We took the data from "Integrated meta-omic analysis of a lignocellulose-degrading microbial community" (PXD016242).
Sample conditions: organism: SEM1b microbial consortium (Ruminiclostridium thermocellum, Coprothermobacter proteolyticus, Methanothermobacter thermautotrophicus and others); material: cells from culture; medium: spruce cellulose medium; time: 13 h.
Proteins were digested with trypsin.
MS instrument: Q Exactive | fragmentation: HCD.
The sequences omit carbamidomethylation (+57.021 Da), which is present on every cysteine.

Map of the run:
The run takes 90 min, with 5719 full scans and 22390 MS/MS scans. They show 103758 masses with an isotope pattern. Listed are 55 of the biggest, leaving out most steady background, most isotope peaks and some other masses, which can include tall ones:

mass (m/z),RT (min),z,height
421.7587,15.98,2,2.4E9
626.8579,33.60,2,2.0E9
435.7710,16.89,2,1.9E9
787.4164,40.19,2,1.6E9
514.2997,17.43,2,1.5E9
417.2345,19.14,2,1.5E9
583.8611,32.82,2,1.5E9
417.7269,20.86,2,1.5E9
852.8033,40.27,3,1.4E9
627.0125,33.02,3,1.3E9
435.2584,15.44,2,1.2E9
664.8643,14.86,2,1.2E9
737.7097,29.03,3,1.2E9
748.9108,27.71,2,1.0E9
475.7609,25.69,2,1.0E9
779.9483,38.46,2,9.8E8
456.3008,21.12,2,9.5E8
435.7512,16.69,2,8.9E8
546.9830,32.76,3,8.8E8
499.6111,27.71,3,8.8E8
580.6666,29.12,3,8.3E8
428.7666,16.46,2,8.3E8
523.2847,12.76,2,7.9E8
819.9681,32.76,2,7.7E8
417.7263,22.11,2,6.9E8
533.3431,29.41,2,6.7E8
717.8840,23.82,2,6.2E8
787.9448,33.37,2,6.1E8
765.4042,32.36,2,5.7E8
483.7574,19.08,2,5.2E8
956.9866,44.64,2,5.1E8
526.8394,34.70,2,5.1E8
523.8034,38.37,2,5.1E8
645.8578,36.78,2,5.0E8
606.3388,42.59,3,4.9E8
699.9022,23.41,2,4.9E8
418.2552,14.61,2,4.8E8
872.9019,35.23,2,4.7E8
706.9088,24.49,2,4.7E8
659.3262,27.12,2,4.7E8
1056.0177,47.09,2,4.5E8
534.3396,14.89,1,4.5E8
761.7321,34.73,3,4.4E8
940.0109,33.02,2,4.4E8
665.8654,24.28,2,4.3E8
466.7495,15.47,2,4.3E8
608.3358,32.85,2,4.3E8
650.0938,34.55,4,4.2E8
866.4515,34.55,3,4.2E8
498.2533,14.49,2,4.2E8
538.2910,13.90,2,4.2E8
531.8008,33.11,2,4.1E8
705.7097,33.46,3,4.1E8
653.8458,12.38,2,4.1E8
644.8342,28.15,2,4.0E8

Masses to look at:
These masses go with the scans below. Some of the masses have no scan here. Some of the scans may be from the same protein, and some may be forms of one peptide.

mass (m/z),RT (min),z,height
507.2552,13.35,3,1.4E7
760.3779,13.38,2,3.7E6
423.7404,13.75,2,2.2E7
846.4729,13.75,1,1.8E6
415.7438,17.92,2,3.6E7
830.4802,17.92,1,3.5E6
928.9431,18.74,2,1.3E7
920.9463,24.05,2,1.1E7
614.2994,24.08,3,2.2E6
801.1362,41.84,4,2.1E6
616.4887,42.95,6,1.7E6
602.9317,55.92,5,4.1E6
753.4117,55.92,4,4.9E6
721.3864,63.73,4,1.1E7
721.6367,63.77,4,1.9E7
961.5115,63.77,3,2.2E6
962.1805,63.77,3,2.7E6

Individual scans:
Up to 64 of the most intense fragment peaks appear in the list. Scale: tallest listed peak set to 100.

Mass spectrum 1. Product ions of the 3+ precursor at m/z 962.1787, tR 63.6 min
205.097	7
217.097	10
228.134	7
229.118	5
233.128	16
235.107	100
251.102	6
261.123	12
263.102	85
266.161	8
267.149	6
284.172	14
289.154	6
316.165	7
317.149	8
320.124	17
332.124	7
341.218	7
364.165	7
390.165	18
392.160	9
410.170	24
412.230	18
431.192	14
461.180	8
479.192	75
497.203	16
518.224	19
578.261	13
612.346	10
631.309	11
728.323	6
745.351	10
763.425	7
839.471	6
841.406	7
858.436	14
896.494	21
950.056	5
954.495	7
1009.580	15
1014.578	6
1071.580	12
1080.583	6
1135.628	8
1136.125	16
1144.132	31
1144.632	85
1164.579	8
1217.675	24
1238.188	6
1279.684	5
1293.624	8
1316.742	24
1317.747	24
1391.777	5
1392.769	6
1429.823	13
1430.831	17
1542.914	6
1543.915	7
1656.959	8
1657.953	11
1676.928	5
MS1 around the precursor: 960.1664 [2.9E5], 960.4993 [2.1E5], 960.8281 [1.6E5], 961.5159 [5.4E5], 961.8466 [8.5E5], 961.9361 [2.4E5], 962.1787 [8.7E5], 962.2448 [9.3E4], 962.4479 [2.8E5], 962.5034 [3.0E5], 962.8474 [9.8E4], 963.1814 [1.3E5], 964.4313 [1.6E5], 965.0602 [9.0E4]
Proposed sequence: DFFSVPYEQLNLIVAHLGGGISIGAHK isolated at M+2 [likely, 65%]; alternatively DFFSVPYEQLN(deam)LIVAHLGGGISIGAHK isolated at M+1 [long shot, 20%]; alternatively DFFSVPYEQ(deam)LNLIVAHLGGGISIGAHK isolated at M+1 [long shot, 15%]
The extra dalton could be deamidation or an isotope peak.
Source protein: Probable butyrate kinase (buk, B5Y8N2, Coprothermobacter proteolyticus)
Marked peaks (best match): 228.134 -> int. LN, 233.128 -> int. PY-CO, 235.107 -> a2, 261.123 -> int. PY, 263.102 -> b2, 266.161 -> y2-H2O, 284.172 -> y2, 341.218 -> int. LNL, 390.165 -> int. PYE, 392.160 -> b3-H2O, 410.170 -> b3, 412.230 -> y4, 479.192 -> b4-H2O, 497.203 -> b4, 518.224 -> int. PYEQ, 578.261 -> b5-H2O, 612.346 -> y6, 631.309 -> int. PYEQL, 745.351 -> int. PYEQLN, 839.471 -> y9, 896.494 -> y10, 1009.580 -> y11, 1144.132 -> y22²⁺, 1144.632 -> y22²⁺ iso1, 1217.675 -> y13, 1316.742 -> y14, 1317.747 -> y14 iso1, 1429.823 -> y15, 1430.831 -> y15 iso1, 1542.914 -> y16, 1543.915 -> y16 iso1, 1656.959 -> y17, 1657.953 -> y17 iso1

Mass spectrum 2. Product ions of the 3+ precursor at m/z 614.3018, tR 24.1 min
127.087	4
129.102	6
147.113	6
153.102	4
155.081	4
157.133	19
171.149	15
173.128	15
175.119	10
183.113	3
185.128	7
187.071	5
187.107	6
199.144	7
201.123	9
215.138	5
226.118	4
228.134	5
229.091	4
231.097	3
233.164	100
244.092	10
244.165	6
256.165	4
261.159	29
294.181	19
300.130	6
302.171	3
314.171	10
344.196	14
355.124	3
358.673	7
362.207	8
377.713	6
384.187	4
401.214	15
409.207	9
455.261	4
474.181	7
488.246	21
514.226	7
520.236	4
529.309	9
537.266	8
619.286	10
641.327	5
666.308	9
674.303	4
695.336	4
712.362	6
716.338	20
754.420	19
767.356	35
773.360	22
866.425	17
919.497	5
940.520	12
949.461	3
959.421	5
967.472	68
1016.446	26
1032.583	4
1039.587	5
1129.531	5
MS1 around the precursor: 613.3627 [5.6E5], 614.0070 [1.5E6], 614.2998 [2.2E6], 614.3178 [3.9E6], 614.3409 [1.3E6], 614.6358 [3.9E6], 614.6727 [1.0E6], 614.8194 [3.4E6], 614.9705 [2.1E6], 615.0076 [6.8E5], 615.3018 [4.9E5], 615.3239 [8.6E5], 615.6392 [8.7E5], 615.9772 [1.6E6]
Proposed sequence: VVDVNNALGGEGPMSPER [near certain, 99%]
Source protein: Probable butyrate kinase (buk, B5Y8N2, Coprothermobacter proteolyticus)
Marked peaks: 171.149 -> a2, 175.119 -> y1, 199.144 -> b2, 228.134 -> int. LGG, 244.092 -> int. GGE, 300.130 -> int. NNA, 314.171 -> b3, 358.673 -> y6²⁺, 384.187 -> y3-NH3, 401.214 -> y3, 488.246 -> y4, 619.286 -> y5, 641.327 -> b6, 695.336 -> b7-NH3, 712.362 -> b7, 716.338 -> y6, 773.360 -> y7, 959.421 -> y9, 1016.446 -> y10, 1129.531 -> y11
Likely also present: AAIAAGADGLIVEVHPNPK (3+), giving 147.113 -> y1, 244.165 -> y2, 256.165 -> b3, 455.261 -> b6, 919.497 -> y8, 1032.583 -> y9

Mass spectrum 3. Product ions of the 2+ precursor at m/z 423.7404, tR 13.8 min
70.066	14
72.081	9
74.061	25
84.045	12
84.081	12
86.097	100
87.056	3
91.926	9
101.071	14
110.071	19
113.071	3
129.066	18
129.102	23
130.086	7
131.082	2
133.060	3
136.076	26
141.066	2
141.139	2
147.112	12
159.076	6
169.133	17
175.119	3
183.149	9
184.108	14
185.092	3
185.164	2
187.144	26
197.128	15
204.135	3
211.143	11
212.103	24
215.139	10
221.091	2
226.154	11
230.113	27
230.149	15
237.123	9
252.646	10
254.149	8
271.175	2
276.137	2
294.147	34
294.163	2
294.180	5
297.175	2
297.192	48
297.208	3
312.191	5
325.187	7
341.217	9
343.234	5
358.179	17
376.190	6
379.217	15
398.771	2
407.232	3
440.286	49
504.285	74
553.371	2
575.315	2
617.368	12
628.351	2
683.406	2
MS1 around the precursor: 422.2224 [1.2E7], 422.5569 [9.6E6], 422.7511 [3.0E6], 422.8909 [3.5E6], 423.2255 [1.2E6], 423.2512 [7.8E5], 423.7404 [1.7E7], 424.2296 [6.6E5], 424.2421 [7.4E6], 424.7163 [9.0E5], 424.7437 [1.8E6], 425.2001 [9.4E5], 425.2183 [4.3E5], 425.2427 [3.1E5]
Proposed sequence: AGTLPIM(ox)K [near certain, 99%]
Source protein: Probable butyrate kinase (buk, B5Y8N2, Coprothermobacter proteolyticus)
Marked peaks: 70.066 -> P immonium, 74.061 -> T immonium, 84.081 -> K-NH3 immonium, 86.097 -> L/I immonium, 101.071 -> a2, 129.066 -> b2, 129.102 -> y1-H2O, 130.086 -> y1-NH3, 131.082 -> int. GT-CO, 141.066 -> int. GT-H2O, 147.112 -> y1, 159.076 -> int. GT, 183.149 -> int. LP-CO, 187.144 -> int. TL-CO, 197.128 -> int. TL-H2O, 211.143 -> int. LP, 212.103 -> b3-H2O, 215.139 -> int. TL, 230.113 -> b3, 230.149 -> y2-CH4SO, 252.646 -> y4²⁺, 276.137 -> y2-H2O, 294.147 -> y2, 294.180 -> int. TLP-H2O, 312.191 -> int. TLP, 325.187 -> b4-H2O, 343.234 -> y3-CH4SO, 358.179 -> int. PIM(ox), 379.217 -> y7-H2O²⁺, 407.232 -> y3, 440.286 -> y4-CH4SO, 504.285 -> y4, 553.371 -> y5-CH4SO, 617.368 -> y5

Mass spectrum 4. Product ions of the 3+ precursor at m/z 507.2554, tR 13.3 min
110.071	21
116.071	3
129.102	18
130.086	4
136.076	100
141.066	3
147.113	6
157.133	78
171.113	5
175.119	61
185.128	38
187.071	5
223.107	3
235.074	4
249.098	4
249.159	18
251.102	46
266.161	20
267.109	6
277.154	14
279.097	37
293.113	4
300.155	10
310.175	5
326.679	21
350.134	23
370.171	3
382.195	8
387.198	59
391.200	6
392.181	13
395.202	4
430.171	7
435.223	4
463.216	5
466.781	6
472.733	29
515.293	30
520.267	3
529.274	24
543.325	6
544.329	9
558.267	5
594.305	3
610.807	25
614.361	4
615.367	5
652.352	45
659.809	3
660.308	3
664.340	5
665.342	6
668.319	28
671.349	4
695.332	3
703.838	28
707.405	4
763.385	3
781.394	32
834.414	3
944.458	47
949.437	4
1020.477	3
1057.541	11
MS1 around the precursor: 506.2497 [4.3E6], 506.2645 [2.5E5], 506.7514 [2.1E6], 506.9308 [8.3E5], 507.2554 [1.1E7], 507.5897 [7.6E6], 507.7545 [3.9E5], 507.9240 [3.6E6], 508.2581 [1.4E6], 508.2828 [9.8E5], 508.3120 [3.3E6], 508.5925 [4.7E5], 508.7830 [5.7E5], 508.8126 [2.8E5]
Proposed sequence: LADYLYEHKPDR [near certain, 99%]
Source protein: Probable butyrate kinase (buk, B5Y8N2, Coprothermobacter proteolyticus)
Marked peaks: 110.071 -> H immonium, 136.076 -> Y immonium, 157.133 -> a2, 175.119 -> y1, 185.128 -> b2, 187.071 -> int. AD, 249.098 -> int. EH-H2O, 249.159 -> int. YL-CO, 251.102 -> int. DY-CO, 266.161 -> int. HK, 267.109 -> int. EH, 277.154 -> int. YL, 279.097 -> int. DY, 293.113 -> int. YE, 300.155 -> b3, 326.679 -> y5²⁺, 350.134 -> int. ADY, 370.171 -> y3-NH3, 382.195 -> y6-H2O²⁺, 387.198 -> y3, 391.200 -> y6²⁺, 392.181 -> int. DYL, 395.202 -> int. EHK, 430.171 -> int. YEH, 435.223 -> a4, 463.216 -> b4, 472.733 -> y7²⁺, 515.293 -> y4, 520.267 -> y8-H2O²⁺, 529.274 -> y8²⁺, 558.267 -> int. YEHK, 610.807 -> y9²⁺, 652.352 -> y5, 659.809 -> y10-NH3²⁺, 660.308 -> y10-NH3²⁺ iso1, 668.319 -> y10²⁺, 703.838 -> y11²⁺, 763.385 -> y6-H2O, 781.394 -> y6, 944.458 -> y7, 1057.541 -> y8

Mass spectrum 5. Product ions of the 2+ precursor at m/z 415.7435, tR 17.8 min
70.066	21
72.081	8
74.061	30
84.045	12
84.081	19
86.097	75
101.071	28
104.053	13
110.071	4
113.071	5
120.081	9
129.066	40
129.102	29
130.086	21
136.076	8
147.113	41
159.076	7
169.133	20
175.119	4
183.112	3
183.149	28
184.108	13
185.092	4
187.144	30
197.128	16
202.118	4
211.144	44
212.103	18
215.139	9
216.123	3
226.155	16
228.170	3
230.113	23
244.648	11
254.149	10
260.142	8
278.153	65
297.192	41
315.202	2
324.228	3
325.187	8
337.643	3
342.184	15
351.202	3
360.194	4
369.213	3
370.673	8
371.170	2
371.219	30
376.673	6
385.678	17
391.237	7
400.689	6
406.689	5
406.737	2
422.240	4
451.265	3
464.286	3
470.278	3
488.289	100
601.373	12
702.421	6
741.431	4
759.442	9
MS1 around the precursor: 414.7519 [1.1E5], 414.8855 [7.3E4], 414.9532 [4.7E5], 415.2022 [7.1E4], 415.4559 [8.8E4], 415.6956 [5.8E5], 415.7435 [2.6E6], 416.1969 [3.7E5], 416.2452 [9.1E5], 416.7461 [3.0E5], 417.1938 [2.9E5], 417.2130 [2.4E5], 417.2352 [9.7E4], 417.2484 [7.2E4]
Relative to scan 3, the neutral mass is about 15.99 Da lighter. The peaks in common include scan 3's b2, b3 and y1. Shifted by that mass, divided by the ion's charge: that scan's y2 to 278.153, y3 to 391.237, y4 to 488.289, y4²⁺ to 244.648, y5 to 601.373.
Proposed sequence: AGTLPIMK [near certain, 99%]
Source protein: Probable butyrate kinase (buk, B5Y8N2, Coprothermobacter proteolyticus)
Marked peaks: 70.066 -> P immonium, 74.061 -> T immonium, 84.081 -> K-NH3 immonium, 86.097 -> L/I immonium, 101.071 -> a2, 104.053 -> M immonium, 129.066 -> b2, 129.102 -> y1-H2O, 130.086 -> y1-NH3, 147.113 -> y1, 159.076 -> int. GT, 183.149 -> int. LP-CO, 187.144 -> int. TL-CO, 197.128 -> int. TL-H2O, 202.118 -> a3, 211.144 -> int. LP, 212.103 -> b3-H2O, 215.139 -> int. TL, 230.113 -> b3, 244.648 -> y4²⁺, 260.142 -> y2-H2O, 278.153 -> y2, 324.228 -> int. LPI, 325.187 -> b4-H2O, 342.184 -> int. PIM, 369.213 -> int. GTLP, 371.219 -> y7-H2O²⁺, 391.237 -> y3, 406.737 -> parent-H2O²⁺, 422.240 -> b5-H2O, 470.278 -> y4-H2O, 488.289 -> y4, 601.373 -> y5, 702.421 -> y6, 741.431 -> y7-H2O, 759.442 -> y7

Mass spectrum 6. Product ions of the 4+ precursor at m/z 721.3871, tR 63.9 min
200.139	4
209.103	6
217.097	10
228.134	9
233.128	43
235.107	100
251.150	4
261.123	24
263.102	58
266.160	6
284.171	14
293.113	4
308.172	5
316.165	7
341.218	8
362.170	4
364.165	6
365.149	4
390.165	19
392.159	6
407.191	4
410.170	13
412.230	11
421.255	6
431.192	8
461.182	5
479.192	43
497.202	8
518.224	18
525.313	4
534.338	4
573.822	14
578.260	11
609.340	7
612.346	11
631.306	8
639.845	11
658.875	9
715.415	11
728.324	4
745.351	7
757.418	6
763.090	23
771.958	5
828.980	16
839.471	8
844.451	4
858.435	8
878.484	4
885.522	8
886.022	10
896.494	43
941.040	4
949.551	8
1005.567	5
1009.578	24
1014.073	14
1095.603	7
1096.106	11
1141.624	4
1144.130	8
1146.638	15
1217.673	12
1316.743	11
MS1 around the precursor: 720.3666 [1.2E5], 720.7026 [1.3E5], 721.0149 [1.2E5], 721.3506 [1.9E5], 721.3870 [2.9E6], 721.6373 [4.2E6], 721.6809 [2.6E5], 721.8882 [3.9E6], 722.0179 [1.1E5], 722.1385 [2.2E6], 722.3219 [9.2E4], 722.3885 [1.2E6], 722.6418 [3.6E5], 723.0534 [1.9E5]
Proposed sequence: DFFSVPYEQLNLIVAHLGGGISIGAHK [near certain, 99%]
Source protein: Probable butyrate kinase (buk, B5Y8N2, Coprothermobacter proteolyticus)
Marked peaks: 200.139 -> int. LN-CO, 209.103 -> int. AH, 228.134 -> int. LN, 233.128 -> int. PY-CO, 235.107 -> a2, 251.150 -> int. HL, 261.123 -> int. PY, 263.102 -> b2, 266.160 -> y2-H2O, 284.171 -> y2, 293.113 -> int. YE, 308.172 -> int. VAH, 341.218 -> int. LNL, 390.165 -> int. PYE, 392.159 -> b3-H2O, 410.170 -> b3, 412.230 -> y4, 421.255 -> int. IVAH, 479.192 -> b4-H2O, 497.202 -> b4, 518.224 -> int. PYEQ, 525.313 -> y5, 573.822 -> y12²⁺, 578.260 -> b5-H2O, 609.340 -> y13²⁺, 612.346 -> y6, 631.306 -> int. PYEQL, 658.875 -> y14²⁺, 715.415 -> y15²⁺, 745.351 -> int. PYEQLN, 763.090 -> y22³⁺, 771.958 -> y16²⁺, 828.980 -> y17²⁺, 839.471 -> y9, 878.484 -> y10-H2O, 885.522 -> y18²⁺, 886.022 -> y18²⁺ iso1, 896.494 -> y10, 941.040 -> y19-NH3²⁺, 949.551 -> y19²⁺, 1005.567 -> y20-NH3²⁺, 1009.578 -> y11, 1014.073 -> y20²⁺, 1095.603 -> y21²⁺, 1096.106 -> y21²⁺ iso1, 1144.130 -> y22²⁺, 1146.638 -> y12, 1217.673 -> y13, 1316.743 -> y14

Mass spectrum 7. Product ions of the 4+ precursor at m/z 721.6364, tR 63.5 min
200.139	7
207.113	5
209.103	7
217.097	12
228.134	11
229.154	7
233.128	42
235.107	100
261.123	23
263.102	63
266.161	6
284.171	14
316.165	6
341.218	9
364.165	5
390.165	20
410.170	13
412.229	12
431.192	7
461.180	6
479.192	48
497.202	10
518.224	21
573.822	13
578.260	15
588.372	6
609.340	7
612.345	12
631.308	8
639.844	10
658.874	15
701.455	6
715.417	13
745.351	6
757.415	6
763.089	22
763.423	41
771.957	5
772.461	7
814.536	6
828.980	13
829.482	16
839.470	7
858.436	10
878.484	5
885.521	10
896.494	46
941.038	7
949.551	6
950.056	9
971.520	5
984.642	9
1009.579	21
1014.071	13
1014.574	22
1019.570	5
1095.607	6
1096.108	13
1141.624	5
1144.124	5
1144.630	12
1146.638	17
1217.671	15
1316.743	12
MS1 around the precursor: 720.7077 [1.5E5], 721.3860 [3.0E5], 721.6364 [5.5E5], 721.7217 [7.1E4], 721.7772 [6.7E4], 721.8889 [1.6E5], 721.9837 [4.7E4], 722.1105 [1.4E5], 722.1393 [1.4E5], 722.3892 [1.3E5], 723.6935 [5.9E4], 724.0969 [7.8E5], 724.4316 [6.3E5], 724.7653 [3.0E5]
Proposed sequence: DFFSVPYEQLNLIVAHLGGGISIGAHK isolated at M+1 [near certain, 99%]
Source protein: Probable butyrate kinase (buk, B5Y8N2, Coprothermobacter proteolyticus)
Marked peaks: 200.139 -> int. LN-CO, 209.103 -> int. AH, 228.134 -> int. LN, 233.128 -> int. PY-CO, 235.107 -> a2, 261.123 -> int. PY, 263.102 -> b2, 266.161 -> y2-H2O, 284.171 -> y2, 341.218 -> int. LNL, 390.165 -> int. PYE, 410.170 -> b3, 412.229 -> y4, 479.192 -> b4-H2O, 497.202 -> b4, 518.224 -> int. PYEQ, 573.822 -> y12²⁺, 578.260 -> b5-H2O, 609.340 -> y13²⁺, 612.345 -> y6, 631.308 -> int. PYEQL, 658.874 -> y14²⁺, 715.417 -> y15²⁺, 745.351 -> int. PYEQLN, 763.089 -> y22³⁺, 763.423 -> y22³⁺ iso1, 771.957 -> y16²⁺, 772.461 -> y16²⁺ iso1, 828.980 -> y17²⁺, 829.482 -> y17²⁺ iso1, 839.470 -> y9, 878.484 -> y10-H2O, 885.521 -> y18²⁺, 896.494 -> y10, 941.038 -> y19-NH3²⁺, 949.551 -> y19²⁺, 950.056 -> y19²⁺ iso1, 1009.579 -> y11, 1014.071 -> y20²⁺, 1014.574 -> y20²⁺ iso1, 1095.607 -> y21²⁺, 1096.108 -> y21²⁺ iso1, 1144.124 -> y22²⁺, 1144.630 -> y22²⁺ iso1, 1146.638 -> y12, 1217.671 -> y13, 1316.743 -> y14

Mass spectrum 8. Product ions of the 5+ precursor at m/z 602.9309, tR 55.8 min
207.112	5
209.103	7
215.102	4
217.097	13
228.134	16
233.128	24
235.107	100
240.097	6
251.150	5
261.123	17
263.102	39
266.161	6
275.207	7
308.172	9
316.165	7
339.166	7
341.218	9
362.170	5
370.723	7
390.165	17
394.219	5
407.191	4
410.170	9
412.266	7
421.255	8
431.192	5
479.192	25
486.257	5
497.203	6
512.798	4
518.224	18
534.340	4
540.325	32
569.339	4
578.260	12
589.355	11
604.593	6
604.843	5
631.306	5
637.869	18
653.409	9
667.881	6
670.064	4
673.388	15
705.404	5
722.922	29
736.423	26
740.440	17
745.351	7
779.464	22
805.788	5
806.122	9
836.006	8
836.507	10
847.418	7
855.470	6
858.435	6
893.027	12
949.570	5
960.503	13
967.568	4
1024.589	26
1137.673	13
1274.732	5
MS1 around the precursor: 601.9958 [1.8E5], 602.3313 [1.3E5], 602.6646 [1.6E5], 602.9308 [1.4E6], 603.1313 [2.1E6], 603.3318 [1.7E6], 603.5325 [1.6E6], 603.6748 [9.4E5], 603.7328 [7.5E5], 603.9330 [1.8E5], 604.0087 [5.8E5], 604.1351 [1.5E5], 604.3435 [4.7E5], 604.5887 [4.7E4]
Against scan 6, this peptide measures about 128.10 Da heavier. Shared peaks include that scan's b2, b3 and b4. Shifted by that mass: that scan's y2 to 412.266 (y3 here), y4 to 540.325 (y5 here), y5 to 653.409 (y6 here), y6 to 740.440 (y7 here), y9 to 967.568 (y10 here).
Proposed sequence: DFFSVPYEQLNLIVAHLGGGISIGAHKK [near certain, 99%]
Source protein: Probable butyrate kinase (buk, B5Y8N2, Coprothermobacter proteolyticus)
Marked peaks: 209.103 -> int. AH, 228.134 -> int. LN, 233.128 -> int. PY-CO, 235.107 -> a2, 251.150 -> int. HL, 261.123 -> int. PY, 263.102 -> b2, 266.161 -> int. HK, 275.207 -> y2, 308.172 -> int. VAH, 341.218 -> int. LNL, 370.723 -> y7²⁺, 390.165 -> int. PYE, 394.219 -> int. GAHK, 410.170 -> b3, 412.266 -> y3, 421.255 -> int. IVAH, 479.192 -> b4-H2O, 497.203 -> b4, 512.798 -> y11²⁺, 518.224 -> int. PYEQ, 540.325 -> y5, 569.339 -> y12²⁺, 578.260 -> b5-H2O, 631.306 -> int. PYEQL, 637.869 -> y13²⁺, 653.409 -> y6, 673.388 -> y14²⁺, 722.922 -> y15²⁺, 740.440 -> y7, 745.351 -> int. PYEQLN, 779.464 -> y16²⁺, 805.788 -> y23³⁺, 806.122 -> y23³⁺ iso1, 836.006 -> y17²⁺, 836.507 -> y17²⁺ iso1, 893.027 -> y18²⁺, 949.570 -> y19²⁺, 967.568 -> y10, 1024.589 -> y11, 1137.673 -> y12, 1274.732 -> y13
Likely also present: VDFIKEDLIFSLLEK (3+), giving 215.102 -> b2, 362.170 -> b3, 589.355 -> y5, 736.423 -> y6, 847.418 -> b7, 960.503 -> b8

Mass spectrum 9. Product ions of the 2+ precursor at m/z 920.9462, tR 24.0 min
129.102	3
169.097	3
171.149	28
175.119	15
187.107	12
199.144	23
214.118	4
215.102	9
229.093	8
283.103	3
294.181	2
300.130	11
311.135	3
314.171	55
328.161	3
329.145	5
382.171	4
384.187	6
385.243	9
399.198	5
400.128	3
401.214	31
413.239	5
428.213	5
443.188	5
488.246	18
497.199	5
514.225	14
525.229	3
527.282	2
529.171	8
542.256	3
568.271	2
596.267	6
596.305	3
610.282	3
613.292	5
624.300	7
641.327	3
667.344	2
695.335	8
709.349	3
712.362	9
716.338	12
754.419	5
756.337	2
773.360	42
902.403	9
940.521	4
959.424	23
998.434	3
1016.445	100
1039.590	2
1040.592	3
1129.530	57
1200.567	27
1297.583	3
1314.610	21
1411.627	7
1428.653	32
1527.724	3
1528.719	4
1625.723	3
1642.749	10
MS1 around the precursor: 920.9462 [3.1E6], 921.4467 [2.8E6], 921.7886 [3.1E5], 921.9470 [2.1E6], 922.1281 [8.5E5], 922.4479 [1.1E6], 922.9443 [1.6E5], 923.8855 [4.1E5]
Same neutral mass as scan 2, in a different charge state and at about the same time. Shared peaks include that scan's y1, y3, y4, y6, y7, y9, y10 and y11.
Proposed sequence: VVDVNNALGGEGPMSPER [near certain, 99%]
Source protein: Probable butyrate kinase (buk, B5Y8N2, Coprothermobacter proteolyticus)
Marked peaks: 171.149 -> a2, 175.119 -> y1, 187.107 -> int. VD-CO, 199.144 -> b2, 214.118 -> int. VN, 215.102 -> int. VD, 229.093 -> int. NN, 300.130 -> int. NNA, 314.171 -> b3, 328.161 -> int. VNN, 329.145 -> int. DVN, 384.187 -> y3-NH3, 385.243 -> a4, 399.198 -> int. VNNA, 401.214 -> y3, 413.239 -> b4, 428.213 -> int. VDVN, 443.188 -> int. DVNN, 488.246 -> y4, 527.282 -> b5, 624.300 -> b6-NH3, 641.327 -> b6, 695.335 -> b7-NH3, 712.362 -> b7, 716.338 -> y6, 756.337 -> y7-NH3, 773.360 -> y7, 902.403 -> y8, 959.424 -> y9, 998.434 -> y10-H2O, 1016.445 -> y10, 1129.530 -> y11, 1200.567 -> y12, 1297.583 -> y13-NH3, 1314.610 -> y13, 1411.627 -> y14-NH3, 1428.653 -> y14, 1527.724 -> y15, 1528.719 -> y15 iso1, 1625.723 -> y16-NH3, 1642.749 -> y16

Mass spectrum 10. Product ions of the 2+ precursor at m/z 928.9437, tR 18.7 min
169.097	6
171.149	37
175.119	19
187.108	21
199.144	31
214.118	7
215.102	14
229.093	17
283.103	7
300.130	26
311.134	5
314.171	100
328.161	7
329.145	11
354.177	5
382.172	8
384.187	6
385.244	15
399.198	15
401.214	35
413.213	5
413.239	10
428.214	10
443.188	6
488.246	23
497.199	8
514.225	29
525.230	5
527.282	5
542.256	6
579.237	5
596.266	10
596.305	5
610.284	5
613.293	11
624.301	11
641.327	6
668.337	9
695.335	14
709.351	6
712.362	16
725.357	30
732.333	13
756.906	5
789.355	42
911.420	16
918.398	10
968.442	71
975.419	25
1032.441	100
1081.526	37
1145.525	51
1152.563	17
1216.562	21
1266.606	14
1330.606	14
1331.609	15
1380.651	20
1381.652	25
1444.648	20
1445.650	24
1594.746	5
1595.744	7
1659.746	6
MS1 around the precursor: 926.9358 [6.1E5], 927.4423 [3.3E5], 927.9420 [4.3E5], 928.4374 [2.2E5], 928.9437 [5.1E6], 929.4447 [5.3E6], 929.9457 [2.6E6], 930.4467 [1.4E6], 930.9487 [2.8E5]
Compared with scan 2, the neutral mass is about 15.99 Da heavier. The peaks in common include that scan's b2, b3, b6, b7, y1, y3 and y4. Moved by the same mass: scan 2's y6 to 732.333, y7 to 789.355, y9 to 975.419, y10 to 1032.441, y11 to 1145.525.
Proposed sequence: VVDVNNALGGEGPM(ox)SPER [near certain, 99%]
Source protein: Probable butyrate kinase (buk, B5Y8N2, Coprothermobacter proteolyticus)
Marked peaks: 171.149 -> a2, 175.119 -> y1, 187.108 -> int. VD-CO, 199.144 -> b2, 214.118 -> int. VN, 215.102 -> int. VD, 229.093 -> int. NN, 300.130 -> int. NNA, 314.171 -> b3, 328.161 -> int. VNN, 329.145 -> int. DVN, 384.187 -> y3-NH3, 385.244 -> a4, 399.198 -> int. VNNA, 401.214 -> y3, 413.213 -> int. NNAL, 413.239 -> b4, 428.214 -> int. VDVN, 443.188 -> int. DVNN, 488.246 -> y4, 527.282 -> b5, 624.301 -> b6-NH3, 641.327 -> b6, 668.337 -> y6-CH4SO, 695.335 -> b7-NH3, 712.362 -> b7, 725.357 -> y7-CH4SO, 732.333 -> y6, 789.355 -> y7, 911.420 -> y9-CH4SO, 918.398 -> y8, 968.442 -> y10-CH4SO, 975.419 -> y9, 1032.441 -> y10, 1081.526 -> y11-CH4SO, 1145.525 -> y11, 1152.563 -> y12-CH4SO, 1216.562 -> y12, 1266.606 -> y13-CH4SO, 1330.606 -> y13, 1331.609 -> y13 iso1, 1380.651 -> y14-CH4SO, 1381.652 -> y14-CH4SO iso1, 1444.648 -> y14, 1445.650 -> y14 iso1, 1594.746 -> y16-CH4SO, 1595.744 -> y16-CH4SO iso1

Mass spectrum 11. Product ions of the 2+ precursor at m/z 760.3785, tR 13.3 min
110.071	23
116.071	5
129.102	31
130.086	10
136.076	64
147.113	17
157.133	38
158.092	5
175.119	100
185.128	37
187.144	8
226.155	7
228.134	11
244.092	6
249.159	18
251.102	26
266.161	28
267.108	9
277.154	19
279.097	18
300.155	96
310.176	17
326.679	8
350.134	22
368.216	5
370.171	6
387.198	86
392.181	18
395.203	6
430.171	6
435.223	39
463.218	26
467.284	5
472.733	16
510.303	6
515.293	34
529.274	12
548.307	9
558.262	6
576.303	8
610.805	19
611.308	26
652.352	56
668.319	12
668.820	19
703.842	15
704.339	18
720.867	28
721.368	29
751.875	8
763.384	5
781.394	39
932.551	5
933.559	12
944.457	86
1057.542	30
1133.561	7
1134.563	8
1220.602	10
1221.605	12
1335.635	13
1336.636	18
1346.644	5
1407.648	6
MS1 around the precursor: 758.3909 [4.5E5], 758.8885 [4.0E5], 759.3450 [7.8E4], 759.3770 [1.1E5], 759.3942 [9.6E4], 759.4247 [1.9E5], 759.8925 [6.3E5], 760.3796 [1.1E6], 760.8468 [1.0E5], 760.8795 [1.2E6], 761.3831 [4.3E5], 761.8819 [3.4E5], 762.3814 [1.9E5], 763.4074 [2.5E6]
Same neutral mass as scan 4, at another charge and at about the same time. Recurring here: that scan's y6, y7, y7²⁺, y8, y8²⁺, y9²⁺, y10²⁺ and y11²⁺.
Proposed sequence: LADYLYEHKPDR [near certain, 99%]
Source protein: Probable butyrate kinase (buk, B5Y8N2, Coprothermobacter proteolyticus)
Marked peaks: 110.071 -> H immonium, 136.076 -> Y immonium, 157.133 -> a2, 158.092 -> y1-NH3, 175.119 -> y1, 185.128 -> b2, 226.155 -> int. KP, 249.159 -> int. YL-CO, 251.102 -> int. DY-CO, 266.161 -> int. HK, 267.108 -> int. EH, 277.154 -> int. YL, 279.097 -> int. DY, 300.155 -> b3, 350.134 -> int. ADY, 370.171 -> y3-NH3, 387.198 -> y3, 392.181 -> int. DYL, 395.203 -> int. EHK, 430.171 -> int. YEH, 435.223 -> a4, 463.218 -> b4, 472.733 -> y7²⁺, 515.293 -> y4, 529.274 -> y8²⁺, 548.307 -> a5, 576.303 -> b5, 610.805 -> y9²⁺, 611.308 -> y9²⁺ iso1, 652.352 -> y5, 668.319 -> y10²⁺, 668.820 -> y10²⁺ iso1, 703.842 -> y11²⁺, 704.339 -> y11²⁺ iso1, 763.384 -> y6-H2O, 781.394 -> y6, 944.457 -> y7, 1057.542 -> y8, 1133.561 -> b9, 1134.563 -> b9 iso1, 1220.602 -> y9, 1221.605 -> y9 iso1, 1335.635 -> y10, 1336.636 -> y10 iso1

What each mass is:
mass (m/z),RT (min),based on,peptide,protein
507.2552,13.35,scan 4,LADYLYEHKPDR,buk
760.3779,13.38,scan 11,LADYLYEHKPDR,buk
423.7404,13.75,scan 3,AGTLPIM(ox)K,buk
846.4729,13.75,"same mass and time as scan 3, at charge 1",AGTLPIM(ox)K,buk
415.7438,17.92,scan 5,AGTLPIMK,buk
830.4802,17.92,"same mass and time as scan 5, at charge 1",AGTLPIMK,buk
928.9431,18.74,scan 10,VVDVNNALGGEGPM(ox)SPER,buk
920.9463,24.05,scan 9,VVDVNNALGGEGPMSPER,buk
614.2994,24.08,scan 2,VVDVNNALGGEGPMSPER,buk
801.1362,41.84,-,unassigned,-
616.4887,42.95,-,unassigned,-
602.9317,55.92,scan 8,DFFSVPYEQLNLIVAHLGGGISIGAHKK,buk
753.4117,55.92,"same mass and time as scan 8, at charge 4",DFFSVPYEQLNLIVAHLGGGISIGAHKK,buk
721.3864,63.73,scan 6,DFFSVPYEQLNLIVAHLGGGISIGAHK,buk
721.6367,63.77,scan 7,DFFSVPYEQLNLIVAHLGGGISIGAHK isolated at M+1,buk
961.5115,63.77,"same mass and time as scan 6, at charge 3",DFFSVPYEQLNLIVAHLGGGISIGAHK,buk
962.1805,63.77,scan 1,DFFSVPYEQLNLIVAHLGGGISIGAHK isolated at M+2 (uncertain),buk

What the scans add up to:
- Scans 1, 2, 3, 4, 5, 6, 7, 8, 9, 10 and 11: 5 peptides of Probable butyrate kinase (buk, B5Y8N2, Coprothermobacter proteolyticus). These scans cover residues 169-196 and 199-236 of its 356 residues.